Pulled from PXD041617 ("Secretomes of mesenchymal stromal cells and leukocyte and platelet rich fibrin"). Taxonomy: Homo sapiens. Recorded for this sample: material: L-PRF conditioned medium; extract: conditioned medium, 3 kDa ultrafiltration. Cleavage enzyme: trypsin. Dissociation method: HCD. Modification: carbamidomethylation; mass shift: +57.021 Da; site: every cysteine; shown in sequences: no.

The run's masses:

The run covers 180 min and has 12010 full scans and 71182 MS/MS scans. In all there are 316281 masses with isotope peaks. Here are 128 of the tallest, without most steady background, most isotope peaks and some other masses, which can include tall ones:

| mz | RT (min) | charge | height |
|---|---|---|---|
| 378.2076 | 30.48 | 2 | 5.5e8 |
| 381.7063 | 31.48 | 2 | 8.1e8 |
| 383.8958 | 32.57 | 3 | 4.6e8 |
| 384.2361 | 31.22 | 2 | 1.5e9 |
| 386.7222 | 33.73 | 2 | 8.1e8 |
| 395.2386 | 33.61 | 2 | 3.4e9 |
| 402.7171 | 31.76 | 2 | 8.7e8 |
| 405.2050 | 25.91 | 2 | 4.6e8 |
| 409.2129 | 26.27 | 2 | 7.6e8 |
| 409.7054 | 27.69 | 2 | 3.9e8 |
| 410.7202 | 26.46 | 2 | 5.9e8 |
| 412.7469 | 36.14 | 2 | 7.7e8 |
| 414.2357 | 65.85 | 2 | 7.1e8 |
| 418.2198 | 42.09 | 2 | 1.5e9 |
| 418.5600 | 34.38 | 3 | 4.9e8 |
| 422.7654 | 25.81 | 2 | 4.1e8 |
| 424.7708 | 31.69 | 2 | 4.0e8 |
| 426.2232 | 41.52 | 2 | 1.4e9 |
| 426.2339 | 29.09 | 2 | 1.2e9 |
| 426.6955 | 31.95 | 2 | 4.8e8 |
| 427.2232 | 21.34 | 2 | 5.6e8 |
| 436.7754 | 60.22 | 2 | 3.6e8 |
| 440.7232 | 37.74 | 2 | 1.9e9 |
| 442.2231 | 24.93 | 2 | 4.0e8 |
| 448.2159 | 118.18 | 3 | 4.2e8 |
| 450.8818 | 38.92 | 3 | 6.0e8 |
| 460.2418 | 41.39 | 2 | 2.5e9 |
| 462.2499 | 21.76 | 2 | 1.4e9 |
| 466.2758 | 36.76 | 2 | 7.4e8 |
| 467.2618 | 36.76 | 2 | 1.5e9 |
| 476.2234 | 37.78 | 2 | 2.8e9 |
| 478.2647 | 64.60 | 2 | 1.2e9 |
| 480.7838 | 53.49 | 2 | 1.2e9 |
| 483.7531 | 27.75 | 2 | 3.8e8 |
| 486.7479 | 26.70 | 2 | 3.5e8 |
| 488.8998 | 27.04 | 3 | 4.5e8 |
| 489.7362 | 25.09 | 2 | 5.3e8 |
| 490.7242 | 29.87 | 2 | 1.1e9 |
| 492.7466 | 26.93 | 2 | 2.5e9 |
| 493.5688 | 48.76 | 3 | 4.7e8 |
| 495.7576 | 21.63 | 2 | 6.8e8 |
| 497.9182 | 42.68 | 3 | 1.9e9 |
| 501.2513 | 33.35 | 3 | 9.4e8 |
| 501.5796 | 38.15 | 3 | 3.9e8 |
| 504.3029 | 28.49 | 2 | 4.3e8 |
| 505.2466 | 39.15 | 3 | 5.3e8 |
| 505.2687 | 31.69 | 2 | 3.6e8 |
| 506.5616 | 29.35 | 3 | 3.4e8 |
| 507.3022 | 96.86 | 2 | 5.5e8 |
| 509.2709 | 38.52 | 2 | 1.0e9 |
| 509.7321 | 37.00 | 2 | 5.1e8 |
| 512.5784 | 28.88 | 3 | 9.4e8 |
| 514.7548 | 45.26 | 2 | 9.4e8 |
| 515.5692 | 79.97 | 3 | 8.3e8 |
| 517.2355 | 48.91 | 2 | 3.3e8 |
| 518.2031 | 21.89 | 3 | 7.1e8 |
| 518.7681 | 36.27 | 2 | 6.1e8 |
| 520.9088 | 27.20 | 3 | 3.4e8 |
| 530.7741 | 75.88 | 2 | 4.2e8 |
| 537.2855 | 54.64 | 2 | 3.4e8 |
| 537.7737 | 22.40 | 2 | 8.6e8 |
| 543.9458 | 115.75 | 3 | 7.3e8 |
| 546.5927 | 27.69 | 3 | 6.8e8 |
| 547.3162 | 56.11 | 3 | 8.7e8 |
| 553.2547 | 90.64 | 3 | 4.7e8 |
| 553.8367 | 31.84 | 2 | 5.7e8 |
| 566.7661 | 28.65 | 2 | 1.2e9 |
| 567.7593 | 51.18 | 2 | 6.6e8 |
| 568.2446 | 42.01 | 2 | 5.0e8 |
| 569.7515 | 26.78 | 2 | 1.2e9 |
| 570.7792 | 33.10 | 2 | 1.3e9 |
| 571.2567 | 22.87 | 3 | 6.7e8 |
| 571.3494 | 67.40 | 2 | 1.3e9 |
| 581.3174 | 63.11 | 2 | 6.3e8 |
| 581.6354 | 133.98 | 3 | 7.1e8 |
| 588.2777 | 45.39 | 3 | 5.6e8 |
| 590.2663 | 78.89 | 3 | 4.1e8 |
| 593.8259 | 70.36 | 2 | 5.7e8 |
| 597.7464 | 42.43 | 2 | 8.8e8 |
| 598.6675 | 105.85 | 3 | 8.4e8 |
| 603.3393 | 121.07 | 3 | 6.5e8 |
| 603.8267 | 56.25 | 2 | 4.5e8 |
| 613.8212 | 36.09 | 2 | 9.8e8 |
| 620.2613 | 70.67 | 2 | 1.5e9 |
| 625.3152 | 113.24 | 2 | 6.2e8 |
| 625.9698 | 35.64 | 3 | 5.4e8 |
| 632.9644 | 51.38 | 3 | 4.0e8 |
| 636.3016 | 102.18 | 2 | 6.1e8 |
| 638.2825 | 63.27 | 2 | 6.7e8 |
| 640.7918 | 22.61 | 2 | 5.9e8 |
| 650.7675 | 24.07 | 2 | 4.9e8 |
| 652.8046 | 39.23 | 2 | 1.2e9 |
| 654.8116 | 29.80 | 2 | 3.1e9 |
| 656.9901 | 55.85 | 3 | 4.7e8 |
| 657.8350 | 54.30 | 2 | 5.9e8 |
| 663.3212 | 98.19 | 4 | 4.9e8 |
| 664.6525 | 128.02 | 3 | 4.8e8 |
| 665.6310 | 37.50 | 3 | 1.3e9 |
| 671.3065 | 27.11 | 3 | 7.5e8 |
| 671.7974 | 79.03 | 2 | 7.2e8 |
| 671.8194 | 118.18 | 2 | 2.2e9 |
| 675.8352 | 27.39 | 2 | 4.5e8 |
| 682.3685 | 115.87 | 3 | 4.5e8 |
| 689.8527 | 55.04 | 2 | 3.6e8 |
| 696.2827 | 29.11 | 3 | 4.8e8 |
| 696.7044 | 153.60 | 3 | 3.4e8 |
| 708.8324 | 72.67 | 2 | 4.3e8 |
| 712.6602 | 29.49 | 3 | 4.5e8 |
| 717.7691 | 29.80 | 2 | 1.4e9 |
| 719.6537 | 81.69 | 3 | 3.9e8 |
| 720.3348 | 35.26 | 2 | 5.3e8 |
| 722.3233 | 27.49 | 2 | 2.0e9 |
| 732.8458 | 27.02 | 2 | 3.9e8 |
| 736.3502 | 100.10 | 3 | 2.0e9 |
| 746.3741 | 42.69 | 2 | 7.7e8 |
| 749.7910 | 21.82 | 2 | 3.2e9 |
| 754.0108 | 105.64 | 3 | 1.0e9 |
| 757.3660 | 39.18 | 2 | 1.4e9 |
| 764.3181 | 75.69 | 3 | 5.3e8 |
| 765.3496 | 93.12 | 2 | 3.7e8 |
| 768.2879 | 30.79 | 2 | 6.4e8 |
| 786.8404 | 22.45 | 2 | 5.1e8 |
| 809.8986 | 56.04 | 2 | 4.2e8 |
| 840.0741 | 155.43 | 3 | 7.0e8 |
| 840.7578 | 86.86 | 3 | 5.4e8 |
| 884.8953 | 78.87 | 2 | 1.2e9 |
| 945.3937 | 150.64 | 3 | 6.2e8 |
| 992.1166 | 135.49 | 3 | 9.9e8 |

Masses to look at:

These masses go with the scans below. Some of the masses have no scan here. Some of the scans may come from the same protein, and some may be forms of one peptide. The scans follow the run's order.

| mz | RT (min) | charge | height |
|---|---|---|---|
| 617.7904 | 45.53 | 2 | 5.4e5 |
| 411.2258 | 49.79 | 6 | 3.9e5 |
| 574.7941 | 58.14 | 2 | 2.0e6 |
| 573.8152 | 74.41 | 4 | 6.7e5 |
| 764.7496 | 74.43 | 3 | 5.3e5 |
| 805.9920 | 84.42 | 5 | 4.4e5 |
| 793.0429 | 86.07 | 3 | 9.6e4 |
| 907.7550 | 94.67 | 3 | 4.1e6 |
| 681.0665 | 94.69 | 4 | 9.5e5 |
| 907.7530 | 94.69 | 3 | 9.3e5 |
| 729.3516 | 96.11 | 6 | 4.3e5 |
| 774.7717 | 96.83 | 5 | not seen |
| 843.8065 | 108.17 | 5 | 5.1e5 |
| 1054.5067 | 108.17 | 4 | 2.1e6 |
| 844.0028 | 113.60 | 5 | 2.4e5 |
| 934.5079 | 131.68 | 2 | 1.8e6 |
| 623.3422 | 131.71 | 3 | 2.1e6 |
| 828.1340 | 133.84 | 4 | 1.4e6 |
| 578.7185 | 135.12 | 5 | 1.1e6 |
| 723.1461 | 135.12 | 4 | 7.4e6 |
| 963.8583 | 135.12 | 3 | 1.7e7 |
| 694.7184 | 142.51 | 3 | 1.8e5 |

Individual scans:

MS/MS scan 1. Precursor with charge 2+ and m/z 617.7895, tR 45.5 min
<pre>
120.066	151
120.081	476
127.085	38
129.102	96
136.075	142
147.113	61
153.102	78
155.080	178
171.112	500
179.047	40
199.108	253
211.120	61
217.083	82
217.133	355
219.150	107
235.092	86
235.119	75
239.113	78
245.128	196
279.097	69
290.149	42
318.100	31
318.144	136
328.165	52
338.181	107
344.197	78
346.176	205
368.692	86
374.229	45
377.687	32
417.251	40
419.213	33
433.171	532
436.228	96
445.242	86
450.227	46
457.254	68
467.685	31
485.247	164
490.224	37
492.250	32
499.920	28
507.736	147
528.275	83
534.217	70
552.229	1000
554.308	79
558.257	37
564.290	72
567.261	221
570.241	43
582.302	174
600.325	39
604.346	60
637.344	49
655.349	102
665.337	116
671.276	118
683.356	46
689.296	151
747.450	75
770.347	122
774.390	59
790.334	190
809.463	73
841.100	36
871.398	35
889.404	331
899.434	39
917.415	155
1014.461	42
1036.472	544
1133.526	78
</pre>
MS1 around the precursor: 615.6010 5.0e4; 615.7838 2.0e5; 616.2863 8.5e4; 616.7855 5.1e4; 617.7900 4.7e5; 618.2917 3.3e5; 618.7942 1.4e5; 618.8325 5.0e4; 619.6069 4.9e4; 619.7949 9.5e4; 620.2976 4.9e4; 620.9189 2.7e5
Candidate: TPFVTHPGYDT, probability 99%
Labelled peaks: y1 at 120.07, imm. F at 120.08, PG-CO internal at 127.09, imm. Y at 136.08, PG internal at 155.08, a2 at 171.11, b2 at 199.11, TH-CO internal at 211.12, y2-H2O at 217.08, PF-CO internal at 217.13, y2 at 235.09, HP internal at 235.12, TH internal at 239.11, PF internal at 245.13, YD internal at 279.10, PGY internal at 318.14, b3-H2O at 328.17, VTH internal at 338.18, PFV internal at 344.20, b3 at 346.18, a4 at 417.25, b8 2+ at 419.21, PGYD internal at 433.17, b4 at 445.24, FVTH internal at 485.25, b5-H2O at 528.28, y5-H2O at 534.22, y5 at 552.23, b10 2+ at 558.26, y10 2+ at 567.26, PFVTH internal at 582.30, b6-H2O at 665.34, y6-H2O at 671.28, b6 at 683.36, y6 at 689.30, y7 at 790.33, y8-H2O at 871.40, y8 at 889.40, y9 at 1036.47, y10 at 1133.53

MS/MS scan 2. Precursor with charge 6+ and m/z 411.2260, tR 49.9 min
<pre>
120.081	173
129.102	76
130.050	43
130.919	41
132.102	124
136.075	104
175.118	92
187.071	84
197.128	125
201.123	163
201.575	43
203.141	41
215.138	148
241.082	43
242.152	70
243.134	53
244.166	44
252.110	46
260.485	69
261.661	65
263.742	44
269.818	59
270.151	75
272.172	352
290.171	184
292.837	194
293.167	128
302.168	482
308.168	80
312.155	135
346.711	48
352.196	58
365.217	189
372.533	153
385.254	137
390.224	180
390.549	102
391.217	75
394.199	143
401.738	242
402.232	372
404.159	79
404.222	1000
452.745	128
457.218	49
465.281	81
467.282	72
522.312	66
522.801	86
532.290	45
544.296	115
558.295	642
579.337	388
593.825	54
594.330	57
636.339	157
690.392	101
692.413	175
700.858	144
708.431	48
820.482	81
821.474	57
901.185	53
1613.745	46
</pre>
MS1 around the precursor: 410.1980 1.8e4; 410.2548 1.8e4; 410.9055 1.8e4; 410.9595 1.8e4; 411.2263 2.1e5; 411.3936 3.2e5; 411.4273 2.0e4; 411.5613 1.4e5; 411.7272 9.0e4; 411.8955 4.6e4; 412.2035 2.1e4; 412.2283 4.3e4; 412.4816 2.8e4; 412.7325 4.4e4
Candidate: HRPRPYPPNVGEEIQIGHIPR, probability 99%
Labelled peaks: imm. Y at 136.08, y1 at 175.12, GE internal at 187.07, EI-CO internal at 215.14, EI internal at 243.13, y4 2+ at 261.66, b6 3+ at 269.82, y2 at 272.17, y5 2+ at 290.17, b7 3+ at 302.17, IGH internal at 308.17, y6 2+ at 346.71, b9 3+ at 372.53, y3 at 385.25, b3 at 391.22, y7-NH3 2+ at 402.23, b6 2+ at 404.22, b7 2+ at 452.75, y8 2+ at 467.28, y4 at 522.31, y9-H2O 2+ at 522.80, b9 2+ at 558.30, y5 at 579.34, b11 2+ at 636.34, y6 at 692.41, b12 2+ at 700.86, y7 at 820.48

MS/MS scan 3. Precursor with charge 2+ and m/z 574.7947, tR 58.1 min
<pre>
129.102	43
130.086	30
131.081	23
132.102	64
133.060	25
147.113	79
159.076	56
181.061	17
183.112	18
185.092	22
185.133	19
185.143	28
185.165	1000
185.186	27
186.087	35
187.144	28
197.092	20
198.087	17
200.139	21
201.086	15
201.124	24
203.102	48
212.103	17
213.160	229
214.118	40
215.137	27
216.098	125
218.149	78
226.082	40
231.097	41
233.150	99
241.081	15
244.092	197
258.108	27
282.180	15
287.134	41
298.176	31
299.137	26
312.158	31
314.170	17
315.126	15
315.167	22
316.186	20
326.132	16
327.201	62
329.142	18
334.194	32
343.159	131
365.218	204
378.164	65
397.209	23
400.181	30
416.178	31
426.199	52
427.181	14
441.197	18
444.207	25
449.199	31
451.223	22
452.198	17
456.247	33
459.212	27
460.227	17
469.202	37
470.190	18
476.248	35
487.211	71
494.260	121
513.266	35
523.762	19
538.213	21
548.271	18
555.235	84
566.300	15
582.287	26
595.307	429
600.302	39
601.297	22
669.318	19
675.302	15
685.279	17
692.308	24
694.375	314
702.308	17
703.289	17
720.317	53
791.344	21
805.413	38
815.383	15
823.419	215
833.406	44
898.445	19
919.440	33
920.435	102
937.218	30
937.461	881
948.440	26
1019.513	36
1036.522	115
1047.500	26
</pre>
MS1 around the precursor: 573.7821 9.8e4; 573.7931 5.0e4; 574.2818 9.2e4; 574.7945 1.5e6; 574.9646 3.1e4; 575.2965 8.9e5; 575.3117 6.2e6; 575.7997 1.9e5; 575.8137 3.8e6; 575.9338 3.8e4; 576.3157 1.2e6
Candidate: TGQEALSQTTI, probability 90%
Labelled peaks: a2 at 131.08, y1 at 132.10, b2 at 159.08, y2-H2O at 215.14, y2 at 233.15, b3 at 287.13, y3-H2O at 316.19, y3 at 334.19, b4 at 416.18, b5-H2O at 469.20, b5-NH3 at 470.19, b5 at 487.21, b6-H2O at 582.29, b6 at 600.30, b7-H2O at 669.32, b8 at 815.38

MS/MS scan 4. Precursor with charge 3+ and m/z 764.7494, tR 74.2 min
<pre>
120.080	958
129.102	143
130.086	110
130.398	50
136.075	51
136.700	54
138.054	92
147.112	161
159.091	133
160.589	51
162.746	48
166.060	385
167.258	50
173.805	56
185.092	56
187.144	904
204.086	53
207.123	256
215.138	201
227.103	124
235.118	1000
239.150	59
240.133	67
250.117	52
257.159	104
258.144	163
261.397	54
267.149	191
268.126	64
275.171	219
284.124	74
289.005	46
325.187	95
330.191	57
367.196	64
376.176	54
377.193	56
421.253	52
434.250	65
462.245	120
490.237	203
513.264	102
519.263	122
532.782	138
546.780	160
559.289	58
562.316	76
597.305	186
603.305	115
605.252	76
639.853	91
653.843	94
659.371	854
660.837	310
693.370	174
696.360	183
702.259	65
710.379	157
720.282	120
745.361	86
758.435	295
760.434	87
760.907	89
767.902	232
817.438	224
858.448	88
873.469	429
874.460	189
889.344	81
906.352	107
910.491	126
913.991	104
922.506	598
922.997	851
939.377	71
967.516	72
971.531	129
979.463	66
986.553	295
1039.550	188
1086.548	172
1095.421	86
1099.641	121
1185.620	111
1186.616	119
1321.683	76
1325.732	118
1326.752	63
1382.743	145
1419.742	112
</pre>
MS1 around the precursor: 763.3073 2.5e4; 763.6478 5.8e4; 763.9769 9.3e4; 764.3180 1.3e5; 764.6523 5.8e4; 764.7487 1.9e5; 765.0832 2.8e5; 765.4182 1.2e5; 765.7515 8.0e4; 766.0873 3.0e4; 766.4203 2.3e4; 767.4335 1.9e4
Candidate: TLPHPNLHGPEILDVPSTVQK, probability 99%
Labelled peaks: y1-H2O at 129.10, y1-NH3 at 130.09, y1 at 147.11, PS internal at 185.09, a2 at 187.14, PH-CO internal at 207.12, b2 at 215.14, PE internal at 227.10, PH internal at 235.12, y2-H2O at 257.16, y2-NH3 at 258.14, y2 at 275.17, GPE internal at 284.12, PNL internal at 325.19, y6 2+ at 330.19, HPNL internal at 462.25, PSTVQ internal at 513.26, PNLHG internal at 519.26, b10 2+ at 532.78, y5 at 562.32, b11 2+ at 597.31, b12 2+ at 653.84, y6 at 659.37, y19 3+ at 693.37, PHPNLH internal at 696.36, b13 2+ at 710.38, y7 at 758.44, b14 2+ at 767.90, b15 2+ at 817.44, y8 at 873.47, b8 at 910.49, y17-NH3 2+ at 913.99, y17 2+ at 922.51, b9 at 967.52, y9 at 986.55, y19 2+ at 1039.55, y10 at 1099.64, y12 at 1325.73, y13 at 1382.74

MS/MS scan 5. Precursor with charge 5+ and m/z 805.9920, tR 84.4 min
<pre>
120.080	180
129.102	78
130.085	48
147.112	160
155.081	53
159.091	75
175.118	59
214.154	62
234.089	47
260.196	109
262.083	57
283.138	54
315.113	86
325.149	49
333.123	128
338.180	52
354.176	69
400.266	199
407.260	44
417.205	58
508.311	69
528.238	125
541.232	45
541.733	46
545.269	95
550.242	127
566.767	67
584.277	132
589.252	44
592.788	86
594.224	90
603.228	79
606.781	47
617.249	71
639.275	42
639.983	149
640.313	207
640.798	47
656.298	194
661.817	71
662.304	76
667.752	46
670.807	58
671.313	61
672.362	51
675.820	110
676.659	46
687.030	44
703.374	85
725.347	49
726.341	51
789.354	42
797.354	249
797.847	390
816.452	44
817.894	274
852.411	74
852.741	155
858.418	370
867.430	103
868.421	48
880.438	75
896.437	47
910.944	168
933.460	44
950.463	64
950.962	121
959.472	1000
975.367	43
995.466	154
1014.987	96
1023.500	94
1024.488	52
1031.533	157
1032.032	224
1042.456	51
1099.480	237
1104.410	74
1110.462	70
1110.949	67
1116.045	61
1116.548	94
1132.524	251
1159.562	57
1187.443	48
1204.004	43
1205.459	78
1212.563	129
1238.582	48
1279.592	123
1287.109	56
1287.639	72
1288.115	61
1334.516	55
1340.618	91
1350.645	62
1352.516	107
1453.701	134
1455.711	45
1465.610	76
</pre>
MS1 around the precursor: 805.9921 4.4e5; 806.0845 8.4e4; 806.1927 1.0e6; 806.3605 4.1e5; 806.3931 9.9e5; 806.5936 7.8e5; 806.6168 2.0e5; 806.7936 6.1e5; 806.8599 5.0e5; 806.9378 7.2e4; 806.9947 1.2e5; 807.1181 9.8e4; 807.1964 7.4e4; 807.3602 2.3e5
Candidate: VTHPGYDTGNGIQLPGTSGQQPSVGQQMIFEEHGFRR, probability 90%
Labelled peaks: imm. F at 120.08, PG internal at 155.08, y1 at 175.12, b3 at 338.18, QQP internal at 354.18, PGTSGQ internal at 528.24, b11-H2O 2+ at 541.23, b11-NH3 2+ at 541.73, b11 2+ at 550.24, b12 2+ at 606.78, y16 3+ at 639.98, y16 3+ 13C at 640.31, b13-H2O 2+ at 661.82, b13-NH3 2+ at 662.30, b13 2+ at 670.81, b13 2+ 13C at 671.31, y5 at 672.36, y11 2+ at 725.35, y13 2+ at 817.89, y23 3+ at 858.42, y14 2+ at 867.43, y15 2+ at 910.94, y16-H2O 2+ at 950.46, y16-NH3 2+ at 950.96, y16 2+ at 959.47, y17-NH3 2+ at 1014.99, y17 2+ at 1023.50, b10 at 1042.46, b11 at 1099.48, y19 2+ at 1116.05, y19 2+ 13C at 1116.55, y20 2+ at 1159.56, b12 at 1212.56, y22 2+ at 1238.58, y23 2+ at 1287.11, b13 at 1340.62, b14 at 1453.70, y26-NH3 2+ at 1455.71

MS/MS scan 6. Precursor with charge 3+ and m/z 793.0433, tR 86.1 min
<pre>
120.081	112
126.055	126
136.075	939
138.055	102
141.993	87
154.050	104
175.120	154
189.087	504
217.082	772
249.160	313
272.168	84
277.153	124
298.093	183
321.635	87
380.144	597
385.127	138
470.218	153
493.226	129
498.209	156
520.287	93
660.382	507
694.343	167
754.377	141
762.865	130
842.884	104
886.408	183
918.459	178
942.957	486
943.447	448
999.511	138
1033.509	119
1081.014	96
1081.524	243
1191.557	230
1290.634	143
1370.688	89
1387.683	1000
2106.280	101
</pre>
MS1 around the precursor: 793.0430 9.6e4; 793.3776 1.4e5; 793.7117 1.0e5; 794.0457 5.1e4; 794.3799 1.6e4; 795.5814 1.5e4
Candidate: SEYIISCHPVGTDEEPLQFR, probability 99%
Labelled peaks: imm. F at 120.08, imm. Y at 136.08, y1 at 175.12, a2 at 189.09, b2 at 217.08, YI-CO internal at 249.16, YI internal at 277.15, b3 at 380.14, SCH internal at 385.13, b4 at 493.23, ISCH internal at 498.21, y5 at 660.38, y12 2+ at 694.34, y13-NH3 2+ at 754.38, y13 2+ at 762.87, y14 2+ at 842.88, y15 2+ at 886.41, y7 at 918.46, y16 2+ at 942.96, y8 at 1033.51, y18 2+ at 1081.01, y18 2+ 13C at 1081.52, y10 at 1191.56, y11 at 1290.63, y12 at 1387.68

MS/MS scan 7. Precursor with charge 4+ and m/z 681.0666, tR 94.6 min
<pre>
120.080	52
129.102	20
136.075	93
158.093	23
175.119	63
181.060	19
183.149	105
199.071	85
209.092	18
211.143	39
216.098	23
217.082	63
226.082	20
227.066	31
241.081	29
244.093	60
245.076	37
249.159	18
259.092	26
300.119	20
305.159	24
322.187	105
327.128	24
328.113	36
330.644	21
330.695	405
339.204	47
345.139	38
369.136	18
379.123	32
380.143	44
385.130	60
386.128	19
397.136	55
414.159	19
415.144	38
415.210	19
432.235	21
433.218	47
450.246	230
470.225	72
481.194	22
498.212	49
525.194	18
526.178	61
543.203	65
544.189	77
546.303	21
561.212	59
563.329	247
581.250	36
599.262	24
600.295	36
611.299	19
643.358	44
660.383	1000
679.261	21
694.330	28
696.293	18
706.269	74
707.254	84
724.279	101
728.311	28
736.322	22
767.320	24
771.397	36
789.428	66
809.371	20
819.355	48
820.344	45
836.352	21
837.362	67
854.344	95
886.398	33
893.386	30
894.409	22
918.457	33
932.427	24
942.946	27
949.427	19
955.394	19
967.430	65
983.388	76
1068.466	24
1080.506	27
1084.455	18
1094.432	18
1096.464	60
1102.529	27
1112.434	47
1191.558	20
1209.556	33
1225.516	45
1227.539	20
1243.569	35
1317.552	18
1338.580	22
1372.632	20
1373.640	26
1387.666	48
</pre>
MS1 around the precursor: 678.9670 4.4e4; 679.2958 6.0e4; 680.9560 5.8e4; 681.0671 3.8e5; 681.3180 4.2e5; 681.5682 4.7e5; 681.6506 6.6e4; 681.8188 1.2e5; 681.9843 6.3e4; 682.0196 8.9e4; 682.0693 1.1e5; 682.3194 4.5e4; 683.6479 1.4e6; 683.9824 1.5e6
Relative to scan 6, this peptide measures about 344.13 Da heavier. Recurring here: scan 6's y1, y5, y7, y10, y12, y15 2+ and y16 2+. Shifted by that mass: scan 6's b2 to 561.21 (b5 here), b3 to 724.28 (b6 here), b4 to 837.36 (b7 here).
Candidate: QDTSEYIISCHPVGTDEEPLQFR, probability 99%
Labelled peaks: imm. F at 120.08, imm. Y at 136.08, y1-NH3 at 158.09, y1 at 175.12, PL-CO internal at 183.15, DT-H2O internal at 199.07, PL internal at 211.14, a2 at 216.10, DT internal at 217.08, b2-H2O at 226.08, b2-NH3 at 227.07, EE-H2O internal at 241.08, b2 at 244.09, DE internal at 245.08, EE internal at 259.09, y2-NH3 at 305.16, y2 at 322.19, b3-H2O at 327.13, b3-NH3 at 328.11, y5 2+ at 330.70, PLQ internal at 339.20, b3 at 345.14, SEY internal at 380.14, SCH internal at 385.13, b4-H2O at 414.16, b4-NH3 at 415.14, y3-H2O at 432.24, y3-NH3 at 433.22, y3 at 450.25, PVGTD internal at 470.23, TSEY internal at 481.19, ISCH internal at 498.21, b5-H2O at 543.20, b5-NH3 at 544.19, y4-NH3 at 546.30, b5 at 561.21, y4 at 563.33, y5-NH3 at 643.36, y5 at 660.38, b6-H2O at 706.27, b6-NH3 at 707.25, b6 at 724.28, y6 at 789.43, a7 at 809.37, b7-H2O at 819.36, b7-NH3 at 820.34, b7 at 837.36, y15 2+ at 886.40, b16-H2O 2+ at 893.39, y7 at 918.46, b8-H2O at 932.43, y16 2+ at 942.95, y10 at 1191.56, b11-NH3 at 1317.55, y12 at 1387.67

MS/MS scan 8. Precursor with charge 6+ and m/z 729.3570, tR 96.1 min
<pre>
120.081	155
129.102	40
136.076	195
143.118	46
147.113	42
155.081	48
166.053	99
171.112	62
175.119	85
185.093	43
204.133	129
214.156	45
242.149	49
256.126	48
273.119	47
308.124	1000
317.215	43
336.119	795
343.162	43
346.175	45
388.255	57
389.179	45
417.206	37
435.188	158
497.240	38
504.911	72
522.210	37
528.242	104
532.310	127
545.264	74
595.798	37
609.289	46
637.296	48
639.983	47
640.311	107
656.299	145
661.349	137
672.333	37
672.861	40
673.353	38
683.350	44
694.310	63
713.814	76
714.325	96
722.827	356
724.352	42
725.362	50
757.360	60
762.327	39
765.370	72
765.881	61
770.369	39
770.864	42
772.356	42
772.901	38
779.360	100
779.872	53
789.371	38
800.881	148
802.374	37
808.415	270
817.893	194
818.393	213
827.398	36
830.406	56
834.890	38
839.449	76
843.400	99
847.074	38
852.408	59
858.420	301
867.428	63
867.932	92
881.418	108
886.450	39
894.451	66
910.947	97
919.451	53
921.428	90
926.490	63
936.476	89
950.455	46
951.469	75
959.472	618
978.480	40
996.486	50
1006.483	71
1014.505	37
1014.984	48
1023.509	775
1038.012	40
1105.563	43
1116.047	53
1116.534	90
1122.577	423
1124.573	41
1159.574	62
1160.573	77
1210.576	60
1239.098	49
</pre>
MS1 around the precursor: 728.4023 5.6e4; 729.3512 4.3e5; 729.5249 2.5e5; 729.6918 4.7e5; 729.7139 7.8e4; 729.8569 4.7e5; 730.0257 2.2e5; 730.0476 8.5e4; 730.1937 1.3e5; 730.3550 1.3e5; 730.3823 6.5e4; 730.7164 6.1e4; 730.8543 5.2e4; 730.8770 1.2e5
Compared with scan 5, this peptide measures about 345.17 Da heavier. Recurring here: that scan's y14 2+, y15 2+, y16 2+, y16 3+, y17 2+, y19 2+, y20 2+ and y23 3+. Moved by the same mass, divided by the ion's charge: scan 5's b3 to 683.35 (b6 here), b11 2+ to 722.83 (b14 2+ here), b12 2+ to 779.36 (b15 2+ here), b13 2+ to 843.40 (b16 2+ here).
Candidate: TPFVTHPGYDTGNGIQLPGTSGQQPSVGQQMIFEEHGFRR, probability 90%
Labelled peaks: imm. F at 120.08, imm. Y at 136.08, a2 at 171.11, y1 at 175.12, PGT internal at 256.13, TGN internal at 273.12, GYD internal at 336.12, PGTS internal at 343.16, b3 at 346.18, PGTSGQ internal at 528.24, y9 2+ at 595.80, b12 2+ at 637.30, y16 3+ at 639.98, b6 at 683.35, b13 2+ at 694.31, b14-H2O 2+ at 713.81, b14-NH3 2+ at 714.33, b14 2+ at 722.83, y11 2+ at 725.36, b15-H2O 2+ at 770.37, b15-NH3 2+ at 770.86, b15 2+ at 779.36, y12 2+ at 789.37, y13 2+ at 817.89, y13 2+ 13C at 818.39, b16-NH3 2+ at 834.89, b16 2+ at 843.40, y23 3+ at 858.42, y14 2+ at 867.43, y14 2+ 13C at 867.93, y15 2+ at 910.95, y16-H2O 2+ at 950.46, y16 2+ at 959.47, y17-H2O 2+ at 1014.51, y17-NH3 2+ at 1014.98, y17 2+ at 1023.51, y19 2+ at 1116.05, y20 2+ at 1159.57

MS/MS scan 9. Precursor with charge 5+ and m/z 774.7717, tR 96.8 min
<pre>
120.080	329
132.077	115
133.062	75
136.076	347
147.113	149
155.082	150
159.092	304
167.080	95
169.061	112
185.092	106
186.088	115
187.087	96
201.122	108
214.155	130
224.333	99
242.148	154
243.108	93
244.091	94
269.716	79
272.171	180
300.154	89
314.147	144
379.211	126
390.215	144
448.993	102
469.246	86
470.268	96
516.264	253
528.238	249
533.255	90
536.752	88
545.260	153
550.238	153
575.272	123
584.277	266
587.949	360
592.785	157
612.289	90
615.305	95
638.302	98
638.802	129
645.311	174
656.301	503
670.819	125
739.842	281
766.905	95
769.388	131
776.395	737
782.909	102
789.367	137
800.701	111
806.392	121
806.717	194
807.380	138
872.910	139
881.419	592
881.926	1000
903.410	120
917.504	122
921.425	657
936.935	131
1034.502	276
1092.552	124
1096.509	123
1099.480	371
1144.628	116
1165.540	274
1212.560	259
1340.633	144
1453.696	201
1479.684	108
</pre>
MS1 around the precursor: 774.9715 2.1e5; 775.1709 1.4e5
Against scan 5, the neutral mass is about 156.10 Da lighter. Recurring here: that scan's b11, b11 2+, b12, b13, b13 2+ and b14. Moved by the same mass, divided by the ion's charge: scan 5's y5 to 516.26 (y4 here), y13 2+ to 739.84 (y12 2+ here), y14 2+ to 789.37 (y13 2+ here), y16 2+ to 881.42 (y15 2+ here), y16 3+ to 587.95 (y15 3+ here).
Candidate: VTHPGYDTGNGIQLPGTSGQQPSVGQQMIFEEHGFR, probability 90%
Labelled peaks: imm. F at 120.08, imm. Y at 136.08, PG internal at 155.08, PS-H2O internal at 167.08, PS internal at 185.09, GQ internal at 186.09, b2 at 201.12, IQ-CO internal at 214.16, IQ internal at 242.15, GQQ internal at 314.15, y3 at 379.21, y4 at 516.26, PGTSGQ internal at 528.24, b11 2+ at 550.24, y15 3+ at 587.95, y10-H2O 2+ at 638.30, y10-NH3 2+ at 638.80, y5 at 645.31, b13 2+ at 670.82, y12 2+ at 739.84, y13 2+ at 789.37, y22 3+ at 806.39, y15-NH3 2+ at 872.91, y15 2+ at 881.42, y15 2+ 13C at 881.93, y7-H2O at 903.41, y7 at 921.43, y16-NH3 2+ at 936.94, y8 at 1034.50, b11 at 1099.48, y9 at 1165.54, b12 at 1212.56, b13 at 1340.63, b14 at 1453.70

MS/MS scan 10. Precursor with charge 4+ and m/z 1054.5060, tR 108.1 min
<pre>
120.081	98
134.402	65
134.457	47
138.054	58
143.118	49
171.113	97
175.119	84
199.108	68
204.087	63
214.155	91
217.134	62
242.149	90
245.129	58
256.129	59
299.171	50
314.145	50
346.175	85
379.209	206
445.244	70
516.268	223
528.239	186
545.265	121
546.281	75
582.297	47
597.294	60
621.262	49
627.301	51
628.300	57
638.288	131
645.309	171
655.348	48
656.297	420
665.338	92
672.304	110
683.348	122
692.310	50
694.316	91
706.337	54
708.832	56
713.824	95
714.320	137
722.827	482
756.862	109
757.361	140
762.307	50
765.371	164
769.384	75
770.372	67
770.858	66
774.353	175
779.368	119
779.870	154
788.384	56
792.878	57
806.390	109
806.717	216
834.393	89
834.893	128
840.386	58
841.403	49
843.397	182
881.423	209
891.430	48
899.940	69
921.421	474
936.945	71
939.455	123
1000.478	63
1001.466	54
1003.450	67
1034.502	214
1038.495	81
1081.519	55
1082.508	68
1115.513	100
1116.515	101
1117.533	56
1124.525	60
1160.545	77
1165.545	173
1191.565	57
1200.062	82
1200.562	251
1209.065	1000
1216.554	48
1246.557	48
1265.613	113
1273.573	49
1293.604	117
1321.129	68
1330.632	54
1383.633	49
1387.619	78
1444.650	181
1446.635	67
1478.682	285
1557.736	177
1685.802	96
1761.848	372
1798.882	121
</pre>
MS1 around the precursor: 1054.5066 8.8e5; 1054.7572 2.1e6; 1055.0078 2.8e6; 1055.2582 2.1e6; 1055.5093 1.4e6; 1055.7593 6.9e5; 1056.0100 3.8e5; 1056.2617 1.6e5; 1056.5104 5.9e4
Compared with scan 8, the neutral mass is about 156.10 Da lighter. Recurring here: scan 8's b3, b6, b13 2+, b14 2+, b15 2+, b16 2+ and y1. Moved by the same mass, divided by the ion's charge: scan 8's y16 2+ to 881.42 (y15 2+ here).
Candidate: TPFVTHPGYDTGNGIQLPGTSGQQPSVGQQMIFEEHGFR, probability 99%
Labelled peaks: imm. F at 120.08, a2 at 171.11, y1 at 175.12, b2 at 199.11, IQ-CO internal at 214.16, PF-CO internal at 217.13, IQ internal at 242.15, PF internal at 245.13, PGT internal at 256.13, GIQ internal at 299.17, GQQ internal at 314.15, b3 at 346.18, y3 at 379.21, b4 at 445.24, y4 at 516.27, PGTSGQ internal at 528.24, PSVGQQ internal at 597.29, y5-H2O at 627.30, y5 at 645.31, b6-H2O at 665.34, b6 at 683.35, b13 2+ at 694.32, b14-H2O 2+ at 713.82, b14-NH3 2+ at 714.32, b14 2+ at 722.83, b15-NH3 2+ at 770.86, y6 at 774.35, b15 2+ at 779.37, b15 2+ 13C at 779.87, b16-H2O 2+ at 834.39, b16-NH3 2+ at 834.89, b16 2+ at 843.40, y15 2+ at 881.42, b17-NH3 2+ at 891.43, b17 2+ at 899.94, y7 at 921.42, y16-NH3 2+ at 936.95, b18-H2O 2+ at 939.46, b9 at 1000.48, y8 at 1034.50, b10 at 1115.51, b10 13C at 1116.52, y21 2+ at 1160.55, y9 at 1165.55, y22-H2O 2+ at 1200.06, y22-NH3 2+ at 1200.56, y22 2+ at 1209.07, b11 at 1216.55, y23 2+ at 1265.61, b12 at 1273.57, y10 at 1293.60, y24-NH3 2+ at 1321.13, b13 at 1387.62, b14 at 1444.65, y12 at 1478.68, b15 at 1557.74, b16 at 1685.80, y15 at 1761.85, b17 at 1798.88

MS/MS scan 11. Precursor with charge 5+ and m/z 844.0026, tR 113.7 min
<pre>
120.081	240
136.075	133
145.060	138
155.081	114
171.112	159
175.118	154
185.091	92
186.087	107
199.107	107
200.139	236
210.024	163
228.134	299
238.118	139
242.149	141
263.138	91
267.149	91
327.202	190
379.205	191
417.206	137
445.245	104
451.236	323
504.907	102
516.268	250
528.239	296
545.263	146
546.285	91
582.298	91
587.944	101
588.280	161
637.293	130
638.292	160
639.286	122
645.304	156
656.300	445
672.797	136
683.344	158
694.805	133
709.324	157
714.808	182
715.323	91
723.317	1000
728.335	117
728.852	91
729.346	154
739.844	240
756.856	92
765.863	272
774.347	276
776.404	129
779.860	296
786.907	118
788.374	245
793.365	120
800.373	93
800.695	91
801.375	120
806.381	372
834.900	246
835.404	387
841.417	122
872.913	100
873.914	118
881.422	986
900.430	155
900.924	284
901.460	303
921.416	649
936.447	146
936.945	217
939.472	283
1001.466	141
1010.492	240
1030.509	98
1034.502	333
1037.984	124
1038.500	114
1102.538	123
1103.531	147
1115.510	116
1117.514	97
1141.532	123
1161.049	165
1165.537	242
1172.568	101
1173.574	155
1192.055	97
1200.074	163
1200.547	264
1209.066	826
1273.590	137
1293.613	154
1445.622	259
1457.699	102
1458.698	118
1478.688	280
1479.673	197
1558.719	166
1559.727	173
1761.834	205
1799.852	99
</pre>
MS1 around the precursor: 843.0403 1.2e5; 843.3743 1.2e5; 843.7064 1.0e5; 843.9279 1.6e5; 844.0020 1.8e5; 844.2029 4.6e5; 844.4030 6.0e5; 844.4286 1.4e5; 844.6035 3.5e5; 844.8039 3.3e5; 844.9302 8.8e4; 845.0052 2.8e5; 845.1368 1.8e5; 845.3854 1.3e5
Against scan 10, the neutral mass is about 0.98 Da heavier. Shared peaks include scan 10's y7, y8, y9, y10, y12, y15, y15 2+ and y22 2+. Shifted by that mass, divided by the ion's charge: that scan's b13 2+ to 694.81, b14 to 1445.62, b14 2+ to 723.32, b15 to 1558.72, b15 2+ to 779.86.
Candidate: TPFVTHPGYDTGN[Deamidated]GIQLPGTSGQQPSVGQQMIFEEHGFR, probability 95%
Labelled peaks: imm. F at 120.08, imm. Y at 136.08, SG internal at 145.06, PG internal at 155.08, a2 at 171.11, y1 at 175.12, PS internal at 185.09, GQ internal at 186.09, b2 at 199.11, IQ internal at 242.15, y3 at 379.21, b4 at 445.25, y4 at 516.27, PGTSGQ internal at 528.24, b5 at 546.29, PFVTH internal at 582.30, y15 3+ at 587.94, y15 3+ 13C at 588.28, b12 2+ at 637.29, y10-H2O 2+ at 638.29, y5 at 645.30, b6 at 683.34, b13 2+ at 694.81, b14-NH3 2+ at 714.81, b14 2+ at 723.32, y12 2+ at 739.84, y6 at 774.35, b15 2+ at 779.86, y22 3+ at 806.38, b16-H2O 2+ at 834.90, b16-H2O 2+ 13C at 835.40, y15-NH3 2+ at 872.91, y15 2+ at 881.42, b17 2+ at 900.43, b17 2+ 13C at 900.92, y7 at 921.42, y16-H2O 2+ at 936.45, y16-NH3 2+ at 936.95, y8 at 1034.50, y18 2+ at 1037.98, b10 at 1115.51, y9 at 1165.54, y22-H2O 2+ at 1200.07, y22-NH3 2+ at 1200.55, y22 2+ at 1209.07, b12 at 1273.59, y10 at 1293.61, b14 at 1445.62, y12 at 1478.69, b15 at 1558.72, y13-H2O at 1559.73, y15 at 1761.83, b17 at 1799.85

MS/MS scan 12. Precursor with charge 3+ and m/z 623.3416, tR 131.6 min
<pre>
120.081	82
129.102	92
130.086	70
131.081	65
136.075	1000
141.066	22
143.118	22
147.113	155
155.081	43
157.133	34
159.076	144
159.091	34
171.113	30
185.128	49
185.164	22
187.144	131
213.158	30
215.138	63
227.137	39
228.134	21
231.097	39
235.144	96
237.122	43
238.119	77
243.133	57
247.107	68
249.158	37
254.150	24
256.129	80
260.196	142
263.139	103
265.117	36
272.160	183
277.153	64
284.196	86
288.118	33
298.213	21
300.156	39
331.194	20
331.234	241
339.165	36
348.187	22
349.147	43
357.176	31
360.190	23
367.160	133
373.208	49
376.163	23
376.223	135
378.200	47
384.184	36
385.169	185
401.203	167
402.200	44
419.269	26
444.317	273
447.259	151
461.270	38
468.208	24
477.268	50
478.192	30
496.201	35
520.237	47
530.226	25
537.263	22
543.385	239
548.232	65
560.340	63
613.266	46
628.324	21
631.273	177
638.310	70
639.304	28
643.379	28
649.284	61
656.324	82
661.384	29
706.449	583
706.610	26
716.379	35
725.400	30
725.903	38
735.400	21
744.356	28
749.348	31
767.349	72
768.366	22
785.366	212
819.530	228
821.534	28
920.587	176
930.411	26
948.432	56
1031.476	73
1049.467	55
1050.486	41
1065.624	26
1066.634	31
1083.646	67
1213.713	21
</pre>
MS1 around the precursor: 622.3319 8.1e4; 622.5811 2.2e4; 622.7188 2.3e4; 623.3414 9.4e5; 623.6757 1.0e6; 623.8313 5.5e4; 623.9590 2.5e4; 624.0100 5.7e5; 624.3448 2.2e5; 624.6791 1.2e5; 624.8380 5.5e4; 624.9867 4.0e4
Candidate: TGLEPGTEYTIYVIALK, probability 99%
Labelled peaks: y1-H2O at 129.10, y1-NH3 at 130.09, a2 at 131.08, imm. Y at 136.08, b2-H2O at 141.07, GL-CO internal at 143.12, y1 at 147.11, PG internal at 155.08, IA-CO internal at 157.13, b2 at 159.08, GL internal at 171.11, IA internal at 185.13, VI-CO internal at 185.16, TI-CO internal at 187.14, VI internal at 213.16, TI internal at 215.14, TE internal at 231.10, YV-CO internal at 235.14, YT-CO internal at 237.12, PGT-H2O internal at 238.12, LE internal at 243.13, YT-H2O internal at 247.11, IY-CO internal at 249.16, b3-H2O at 254.15, PGT internal at 256.13, y2 at 260.20, YV internal at 263.14, YT internal at 265.12, b3 at 272.16, IY internal at 277.15, VIA internal at 284.20, GTE internal at 288.12, IAL internal at 298.21, GLE internal at 300.16, y3 at 331.23, YTI-H2O internal at 360.19, a4 at 373.21, IYV internal at 376.22, YTI internal at 378.20, EPGT internal at 385.17, b4 at 401.20, y4 at 444.32, YVIA internal at 447.26, TIYV internal at 477.27, b6-H2O at 537.26, y5 at 543.39, PGTEY internal at 548.23, b7-H2O at 638.31, PGTEYT internal at 649.28, b7 at 656.32, y6 at 706.45, y13-H2O 2+ at 725.40, y13-H2O 2+ 13C at 725.90, b8-H2O at 767.35, b8 at 785.37, y7 at 819.53, y8 at 920.59, b9-H2O at 930.41, b9 at 948.43, b10-H2O at 1031.48, b10 at 1049.47, y9-H2O at 1065.62, y9-H2O 13C at 1066.63, y9 at 1083.65

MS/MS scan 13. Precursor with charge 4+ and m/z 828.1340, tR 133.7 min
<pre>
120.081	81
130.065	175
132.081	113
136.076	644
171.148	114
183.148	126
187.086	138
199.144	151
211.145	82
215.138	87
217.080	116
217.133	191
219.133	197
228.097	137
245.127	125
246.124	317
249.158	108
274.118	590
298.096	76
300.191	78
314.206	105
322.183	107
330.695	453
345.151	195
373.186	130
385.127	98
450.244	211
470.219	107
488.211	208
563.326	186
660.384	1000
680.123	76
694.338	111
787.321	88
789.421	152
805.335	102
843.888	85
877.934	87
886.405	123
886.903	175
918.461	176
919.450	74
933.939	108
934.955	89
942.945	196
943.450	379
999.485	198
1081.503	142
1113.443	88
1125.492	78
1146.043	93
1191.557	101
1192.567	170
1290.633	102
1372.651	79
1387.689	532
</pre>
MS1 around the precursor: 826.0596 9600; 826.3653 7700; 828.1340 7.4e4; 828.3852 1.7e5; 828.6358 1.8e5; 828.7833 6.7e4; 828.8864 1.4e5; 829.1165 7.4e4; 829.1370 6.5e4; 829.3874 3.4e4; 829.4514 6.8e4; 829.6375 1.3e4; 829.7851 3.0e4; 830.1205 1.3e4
Relative to scan 7, the neutral mass is about 588.27 Da heavier. The peaks in common include scan 7's y5, y5 2+, y6, y7, y10, y12, y15 2+ and y16 2+.
Candidate: SWAPFQDTSEYIISCHPVGTDEEPLQFR, probability 99%
Labelled peaks: imm. F at 120.08, imm. Y at 136.08, PL-CO internal at 183.15, PL internal at 211.15, DT internal at 217.08, PF-CO internal at 217.13, PF internal at 245.13, a2 at 246.12, b2 at 274.12, CH internal at 298.10, IIS internal at 314.21, y2 at 322.18, y5 2+ at 330.70, b3 at 345.15, PFQ internal at 373.19, SCH internal at 385.13, y3 at 450.24, PVGTD internal at 470.22, PFQD internal at 488.21, y4 at 563.33, y5 at 660.38, y12 2+ at 694.34, y6 at 789.42, y15 2+ at 886.41, y15 2+ 13C at 886.90, y7 at 918.46, y16-H2O 2+ at 933.94, y16 2+ at 942.95, y16 2+ 13C at 943.45, y17 2+ at 999.49, y10 at 1191.56, y11 at 1290.63, y12 at 1387.69

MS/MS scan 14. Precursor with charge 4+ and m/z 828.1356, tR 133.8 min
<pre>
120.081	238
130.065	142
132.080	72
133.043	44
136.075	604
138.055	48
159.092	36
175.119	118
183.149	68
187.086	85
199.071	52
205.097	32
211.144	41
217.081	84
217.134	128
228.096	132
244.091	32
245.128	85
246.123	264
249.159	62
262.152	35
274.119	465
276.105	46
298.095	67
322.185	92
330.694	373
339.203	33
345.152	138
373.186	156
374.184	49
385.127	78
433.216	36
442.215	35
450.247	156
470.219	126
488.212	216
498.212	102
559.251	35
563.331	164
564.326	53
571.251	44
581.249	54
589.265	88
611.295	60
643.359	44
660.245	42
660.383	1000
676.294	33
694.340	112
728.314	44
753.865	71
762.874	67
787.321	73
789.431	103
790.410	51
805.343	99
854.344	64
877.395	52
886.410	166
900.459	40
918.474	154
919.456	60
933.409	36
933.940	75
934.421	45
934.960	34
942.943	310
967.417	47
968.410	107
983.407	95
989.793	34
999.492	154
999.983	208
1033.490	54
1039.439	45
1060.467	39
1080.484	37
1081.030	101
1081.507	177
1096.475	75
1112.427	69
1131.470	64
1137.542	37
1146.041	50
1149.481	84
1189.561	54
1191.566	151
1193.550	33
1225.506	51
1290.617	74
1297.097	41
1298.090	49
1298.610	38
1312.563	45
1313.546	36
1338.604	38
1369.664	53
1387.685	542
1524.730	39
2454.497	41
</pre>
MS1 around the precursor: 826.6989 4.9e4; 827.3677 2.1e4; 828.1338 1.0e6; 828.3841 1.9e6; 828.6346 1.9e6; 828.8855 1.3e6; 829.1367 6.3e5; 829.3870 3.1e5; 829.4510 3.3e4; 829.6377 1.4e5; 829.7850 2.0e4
Same precursor as scan 13 and at about the same time. Shared peaks include that scan's y7, y10, y11, y12, y12 2+, y15 2+, y16 2+ and y17 2+.
Candidate: SWAPFQDTSEYIISCHPVGTDEEPLQFR, probability 99%
Labelled peaks: imm. F at 120.08, imm. C(cam) at 133.04, imm. Y at 136.08, imm. W at 159.09, y1 at 175.12, PL-CO internal at 183.15, DT-H2O internal at 199.07, PL internal at 211.14, DT internal at 217.08, PF-CO internal at 217.13, QD internal at 244.09, PF internal at 245.13, a2 at 246.12, b2 at 274.12, CH internal at 298.10, y2 at 322.19, y5 2+ at 330.69, PLQ internal at 339.20, b3 at 345.15, PFQ internal at 373.19, SCH internal at 385.13, y3-NH3 at 433.22, b4 at 442.22, y3 at 450.25, PFQD internal at 488.21, ISCH internal at 498.21, y9-NH3 2+ at 559.25, y4 at 563.33, PFQDT internal at 589.27, y5-NH3 at 643.36, y5 at 660.38, PFQDTS internal at 676.29, y12 2+ at 694.34, y13-H2O 2+ at 753.87, y13 2+ at 762.87, y6 at 789.43, y15-H2O 2+ at 877.40, y15 2+ at 886.41, y7-H2O at 900.46, y7 at 918.47, b8 at 933.41, y16-H2O 2+ at 933.94, y16-NH3 2+ at 934.42, y16 2+ at 942.94, y17 2+ at 999.49, y8 at 1033.49, y18 2+ at 1081.03, b10-H2O at 1131.47, b10 at 1149.48, y10 at 1191.57, y11 at 1290.62, y22 2+ at 1297.10, b11 at 1312.56, y12-H2O at 1369.66, y12 at 1387.69, y13 at 1524.73

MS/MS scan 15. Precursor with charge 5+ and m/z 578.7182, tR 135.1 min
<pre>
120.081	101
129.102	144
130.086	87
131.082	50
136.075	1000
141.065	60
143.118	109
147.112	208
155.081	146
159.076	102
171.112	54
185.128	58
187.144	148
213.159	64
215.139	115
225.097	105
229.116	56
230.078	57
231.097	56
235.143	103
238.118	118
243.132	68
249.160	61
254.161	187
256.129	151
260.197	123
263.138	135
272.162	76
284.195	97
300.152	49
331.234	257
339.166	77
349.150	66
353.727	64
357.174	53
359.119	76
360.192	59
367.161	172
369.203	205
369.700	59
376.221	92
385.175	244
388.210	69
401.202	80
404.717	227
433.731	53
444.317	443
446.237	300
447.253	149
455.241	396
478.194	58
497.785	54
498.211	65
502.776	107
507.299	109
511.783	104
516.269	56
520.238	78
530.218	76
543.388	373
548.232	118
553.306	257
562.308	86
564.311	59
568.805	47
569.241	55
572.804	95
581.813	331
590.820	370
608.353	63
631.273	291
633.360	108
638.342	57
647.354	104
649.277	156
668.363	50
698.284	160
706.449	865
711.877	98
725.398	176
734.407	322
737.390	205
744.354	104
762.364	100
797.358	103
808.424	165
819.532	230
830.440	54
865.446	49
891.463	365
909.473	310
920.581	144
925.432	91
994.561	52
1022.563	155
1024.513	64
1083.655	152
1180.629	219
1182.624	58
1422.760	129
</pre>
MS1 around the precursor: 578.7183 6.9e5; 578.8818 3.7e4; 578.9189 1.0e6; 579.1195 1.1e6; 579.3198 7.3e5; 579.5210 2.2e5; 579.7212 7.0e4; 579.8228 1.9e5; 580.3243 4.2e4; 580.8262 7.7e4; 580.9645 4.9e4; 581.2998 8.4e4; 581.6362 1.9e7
Compared with scan 12, this peptide measures about 1021.55 Da heavier. Recurring here: scan 12's y2, y3, y4, y5, y6, y7, y8 and y9. Moved by the same mass: scan 12's b2 to 1180.63 (b12 here), b4 to 1422.76 (b14 here).
Candidate: PRPGVTEATITGLEPGTEYTIYVIALK, probability 99%
Labelled peaks: y1-H2O at 129.10, y1-NH3 at 130.09, TG-CO internal at 131.08, imm. Y at 136.08, TG-H2O internal at 141.07, GL-CO internal at 143.12, y1 at 147.11, PG internal at 155.08, TG internal at 159.08, GL internal at 171.11, IA internal at 185.13, TI-CO internal at 187.14, VI internal at 213.16, TI internal at 215.14, TE internal at 231.10, YV-CO internal at 235.14, PGT-H2O internal at 238.12, LE internal at 243.13, b2 at 254.16, PGT internal at 256.13, y2 at 260.20, YV internal at 263.14, ITG internal at 272.16, VIA internal at 284.20, y3 at 331.23, y6 2+ at 353.73, b7-H2O 2+ at 360.19, b7 2+ at 369.20, IYV internal at 376.22, VTEA internal at 401.20, b8 2+ at 404.72, y4 at 444.32, b9-H2O 2+ at 446.24, b9 2+ at 455.24, b10-H2O 2+ at 502.78, b5 at 507.30, b10 2+ at 511.78, y5 at 543.39, PGTEY internal at 548.23, b11-H2O 2+ at 553.31, b11 2+ at 562.31, b12-H2O 2+ at 581.81, b12 2+ at 590.82, b6 at 608.35, b13 2+ at 647.35, PGTEYT internal at 649.28, y6 at 706.45, b14 2+ at 711.88, y13-H2O 2+ at 725.40, y13 2+ at 734.41, b7 at 737.39, b8 at 808.42, y7 at 819.53, b17-H2O 2+ at 830.44, b9-H2O at 891.46, b9 at 909.47, y8 at 920.58, a10 at 994.56, b10 at 1022.56, y9 at 1083.66, b12 at 1180.63, b14 at 1422.76

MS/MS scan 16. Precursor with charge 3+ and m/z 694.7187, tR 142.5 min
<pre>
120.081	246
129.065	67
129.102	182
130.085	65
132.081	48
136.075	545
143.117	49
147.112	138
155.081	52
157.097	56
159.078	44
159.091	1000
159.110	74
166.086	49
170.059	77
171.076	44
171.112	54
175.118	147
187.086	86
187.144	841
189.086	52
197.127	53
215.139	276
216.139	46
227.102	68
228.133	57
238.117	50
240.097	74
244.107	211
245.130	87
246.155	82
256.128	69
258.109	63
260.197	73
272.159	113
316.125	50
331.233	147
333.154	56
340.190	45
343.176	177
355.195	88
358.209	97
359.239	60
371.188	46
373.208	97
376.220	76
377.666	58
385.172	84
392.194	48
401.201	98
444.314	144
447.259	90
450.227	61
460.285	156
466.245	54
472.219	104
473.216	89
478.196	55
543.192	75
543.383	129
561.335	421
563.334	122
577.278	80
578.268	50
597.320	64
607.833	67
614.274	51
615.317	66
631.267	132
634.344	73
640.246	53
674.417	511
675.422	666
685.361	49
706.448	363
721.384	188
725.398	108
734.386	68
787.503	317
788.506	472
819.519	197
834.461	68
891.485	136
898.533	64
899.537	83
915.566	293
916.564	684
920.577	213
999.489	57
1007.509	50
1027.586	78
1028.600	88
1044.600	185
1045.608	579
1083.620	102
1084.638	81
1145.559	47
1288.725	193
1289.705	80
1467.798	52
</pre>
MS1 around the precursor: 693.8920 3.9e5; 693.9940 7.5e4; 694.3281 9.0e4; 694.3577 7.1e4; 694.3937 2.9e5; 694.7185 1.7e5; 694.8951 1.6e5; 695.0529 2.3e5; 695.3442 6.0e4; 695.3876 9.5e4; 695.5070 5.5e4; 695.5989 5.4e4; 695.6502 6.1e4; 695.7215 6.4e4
Relative to scan 12, this peptide measures about 214.13 Da heavier. Recurring here: scan 12's y1, y2, y3, y4, y5, y6, y7 and y8. Shifted by that mass: that scan's b2 to 373.21 (b4 here), b8 to 999.49 (b10 here).
Candidate: TITGLEPGTEYTIYVIALK, probability 99%
Labelled peaks: y1-H2O at 129.10, y1-NH3 at 130.09, imm. Y at 136.08, y1 at 147.11, a2 at 187.14, b2-H2O at 197.13, b2 at 215.14, PGT-H2O internal at 238.12, PGT internal at 256.13, y2 at 260.20, ITG internal at 272.16, y3 at 331.23, b4-H2O at 355.20, b4 at 373.21, IYV internal at 376.22, EPGT internal at 385.17, TGLE internal at 401.20, y4 at 444.31, YVIA internal at 447.26, y5 at 543.38, b6-H2O at 597.32, y6 at 706.45, y13-H2O 2+ at 725.40, y7 at 819.52, y8 at 920.58, b10 at 999.49, y13 at 1467.80

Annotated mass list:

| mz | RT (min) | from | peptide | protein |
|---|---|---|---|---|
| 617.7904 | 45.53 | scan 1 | TPFVTHPGYDT | FN1 |
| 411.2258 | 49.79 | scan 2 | HRPRPYPPNVGEEIQIGHIPR | FN1 |
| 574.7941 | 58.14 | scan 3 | TGQEALSQTTI | FN1 |
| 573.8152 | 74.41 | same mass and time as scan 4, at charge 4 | TLPHPNLHGPEILDVPSTVQK | FN1 |
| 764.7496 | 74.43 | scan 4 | TLPHPNLHGPEILDVPSTVQK | FN1 |
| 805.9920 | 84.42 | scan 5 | VTHPGYDTGNGIQLPGTSGQQPSVGQQMIFEEHGFRR | FN1 |
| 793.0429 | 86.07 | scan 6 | SEYIISCHPVGTDEEPLQFR | FN1 |
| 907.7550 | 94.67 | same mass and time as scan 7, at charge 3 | QDTSEYIISCHPVGTDEEPLQFR | FN1 |
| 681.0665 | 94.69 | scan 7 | QDTSEYIISCHPVGTDEEPLQFR | FN1 |
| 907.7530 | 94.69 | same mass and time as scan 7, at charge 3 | QDTSEYIISCHPVGTDEEPLQFR | FN1 |
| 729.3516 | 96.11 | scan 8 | TPFVTHPGYDTGNGIQLPGTSGQQPSVGQQMIFEEHGFRR | FN1 |
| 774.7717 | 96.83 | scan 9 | VTHPGYDTGNGIQLPGTSGQQPSVGQQMIFEEHGFR | FN1 |
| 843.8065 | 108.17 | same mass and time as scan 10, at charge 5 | TPFVTHPGYDTGNGIQLPGTSGQQPSVGQQMIFEEHGFR | FN1 |
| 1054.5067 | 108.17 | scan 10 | TPFVTHPGYDTGNGIQLPGTSGQQPSVGQQMIFEEHGFR | FN1 |
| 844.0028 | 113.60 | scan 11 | TPFVTHPGYDTGN[Deamidated]GIQLPGTSGQQPSVGQQMIFEEHGFR | FN1 |
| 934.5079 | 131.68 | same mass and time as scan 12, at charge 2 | TGLEPGTEYTIYVIALK | FN1 |
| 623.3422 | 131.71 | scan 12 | TGLEPGTEYTIYVIALK | FN1 |
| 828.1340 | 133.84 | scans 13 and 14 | SWAPFQDTSEYIISCHPVGTDEEPLQFR | FN1 |
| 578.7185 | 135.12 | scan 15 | PRPGVTEATITGLEPGTEYTIYVIALK | FN1 |
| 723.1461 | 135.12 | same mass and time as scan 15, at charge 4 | PRPGVTEATITGLEPGTEYTIYVIALK | FN1 |
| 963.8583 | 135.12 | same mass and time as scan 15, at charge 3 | PRPGVTEATITGLEPGTEYTIYVIALK | FN1 |
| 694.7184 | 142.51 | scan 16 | TITGLEPGTEYTIYVIALK | FN1 |

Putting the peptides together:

- Scans 1, 2, 3, 4, 5, 6, 7, 8, 9, 10, 11, 12, 13, 14, 15 and 16: 14 peptides of Fibronectin (FN1, P02751). These scans cover residues 2042-2068, 2090-2150, 2162-2182 and 2202-2240 of its 2477 residues.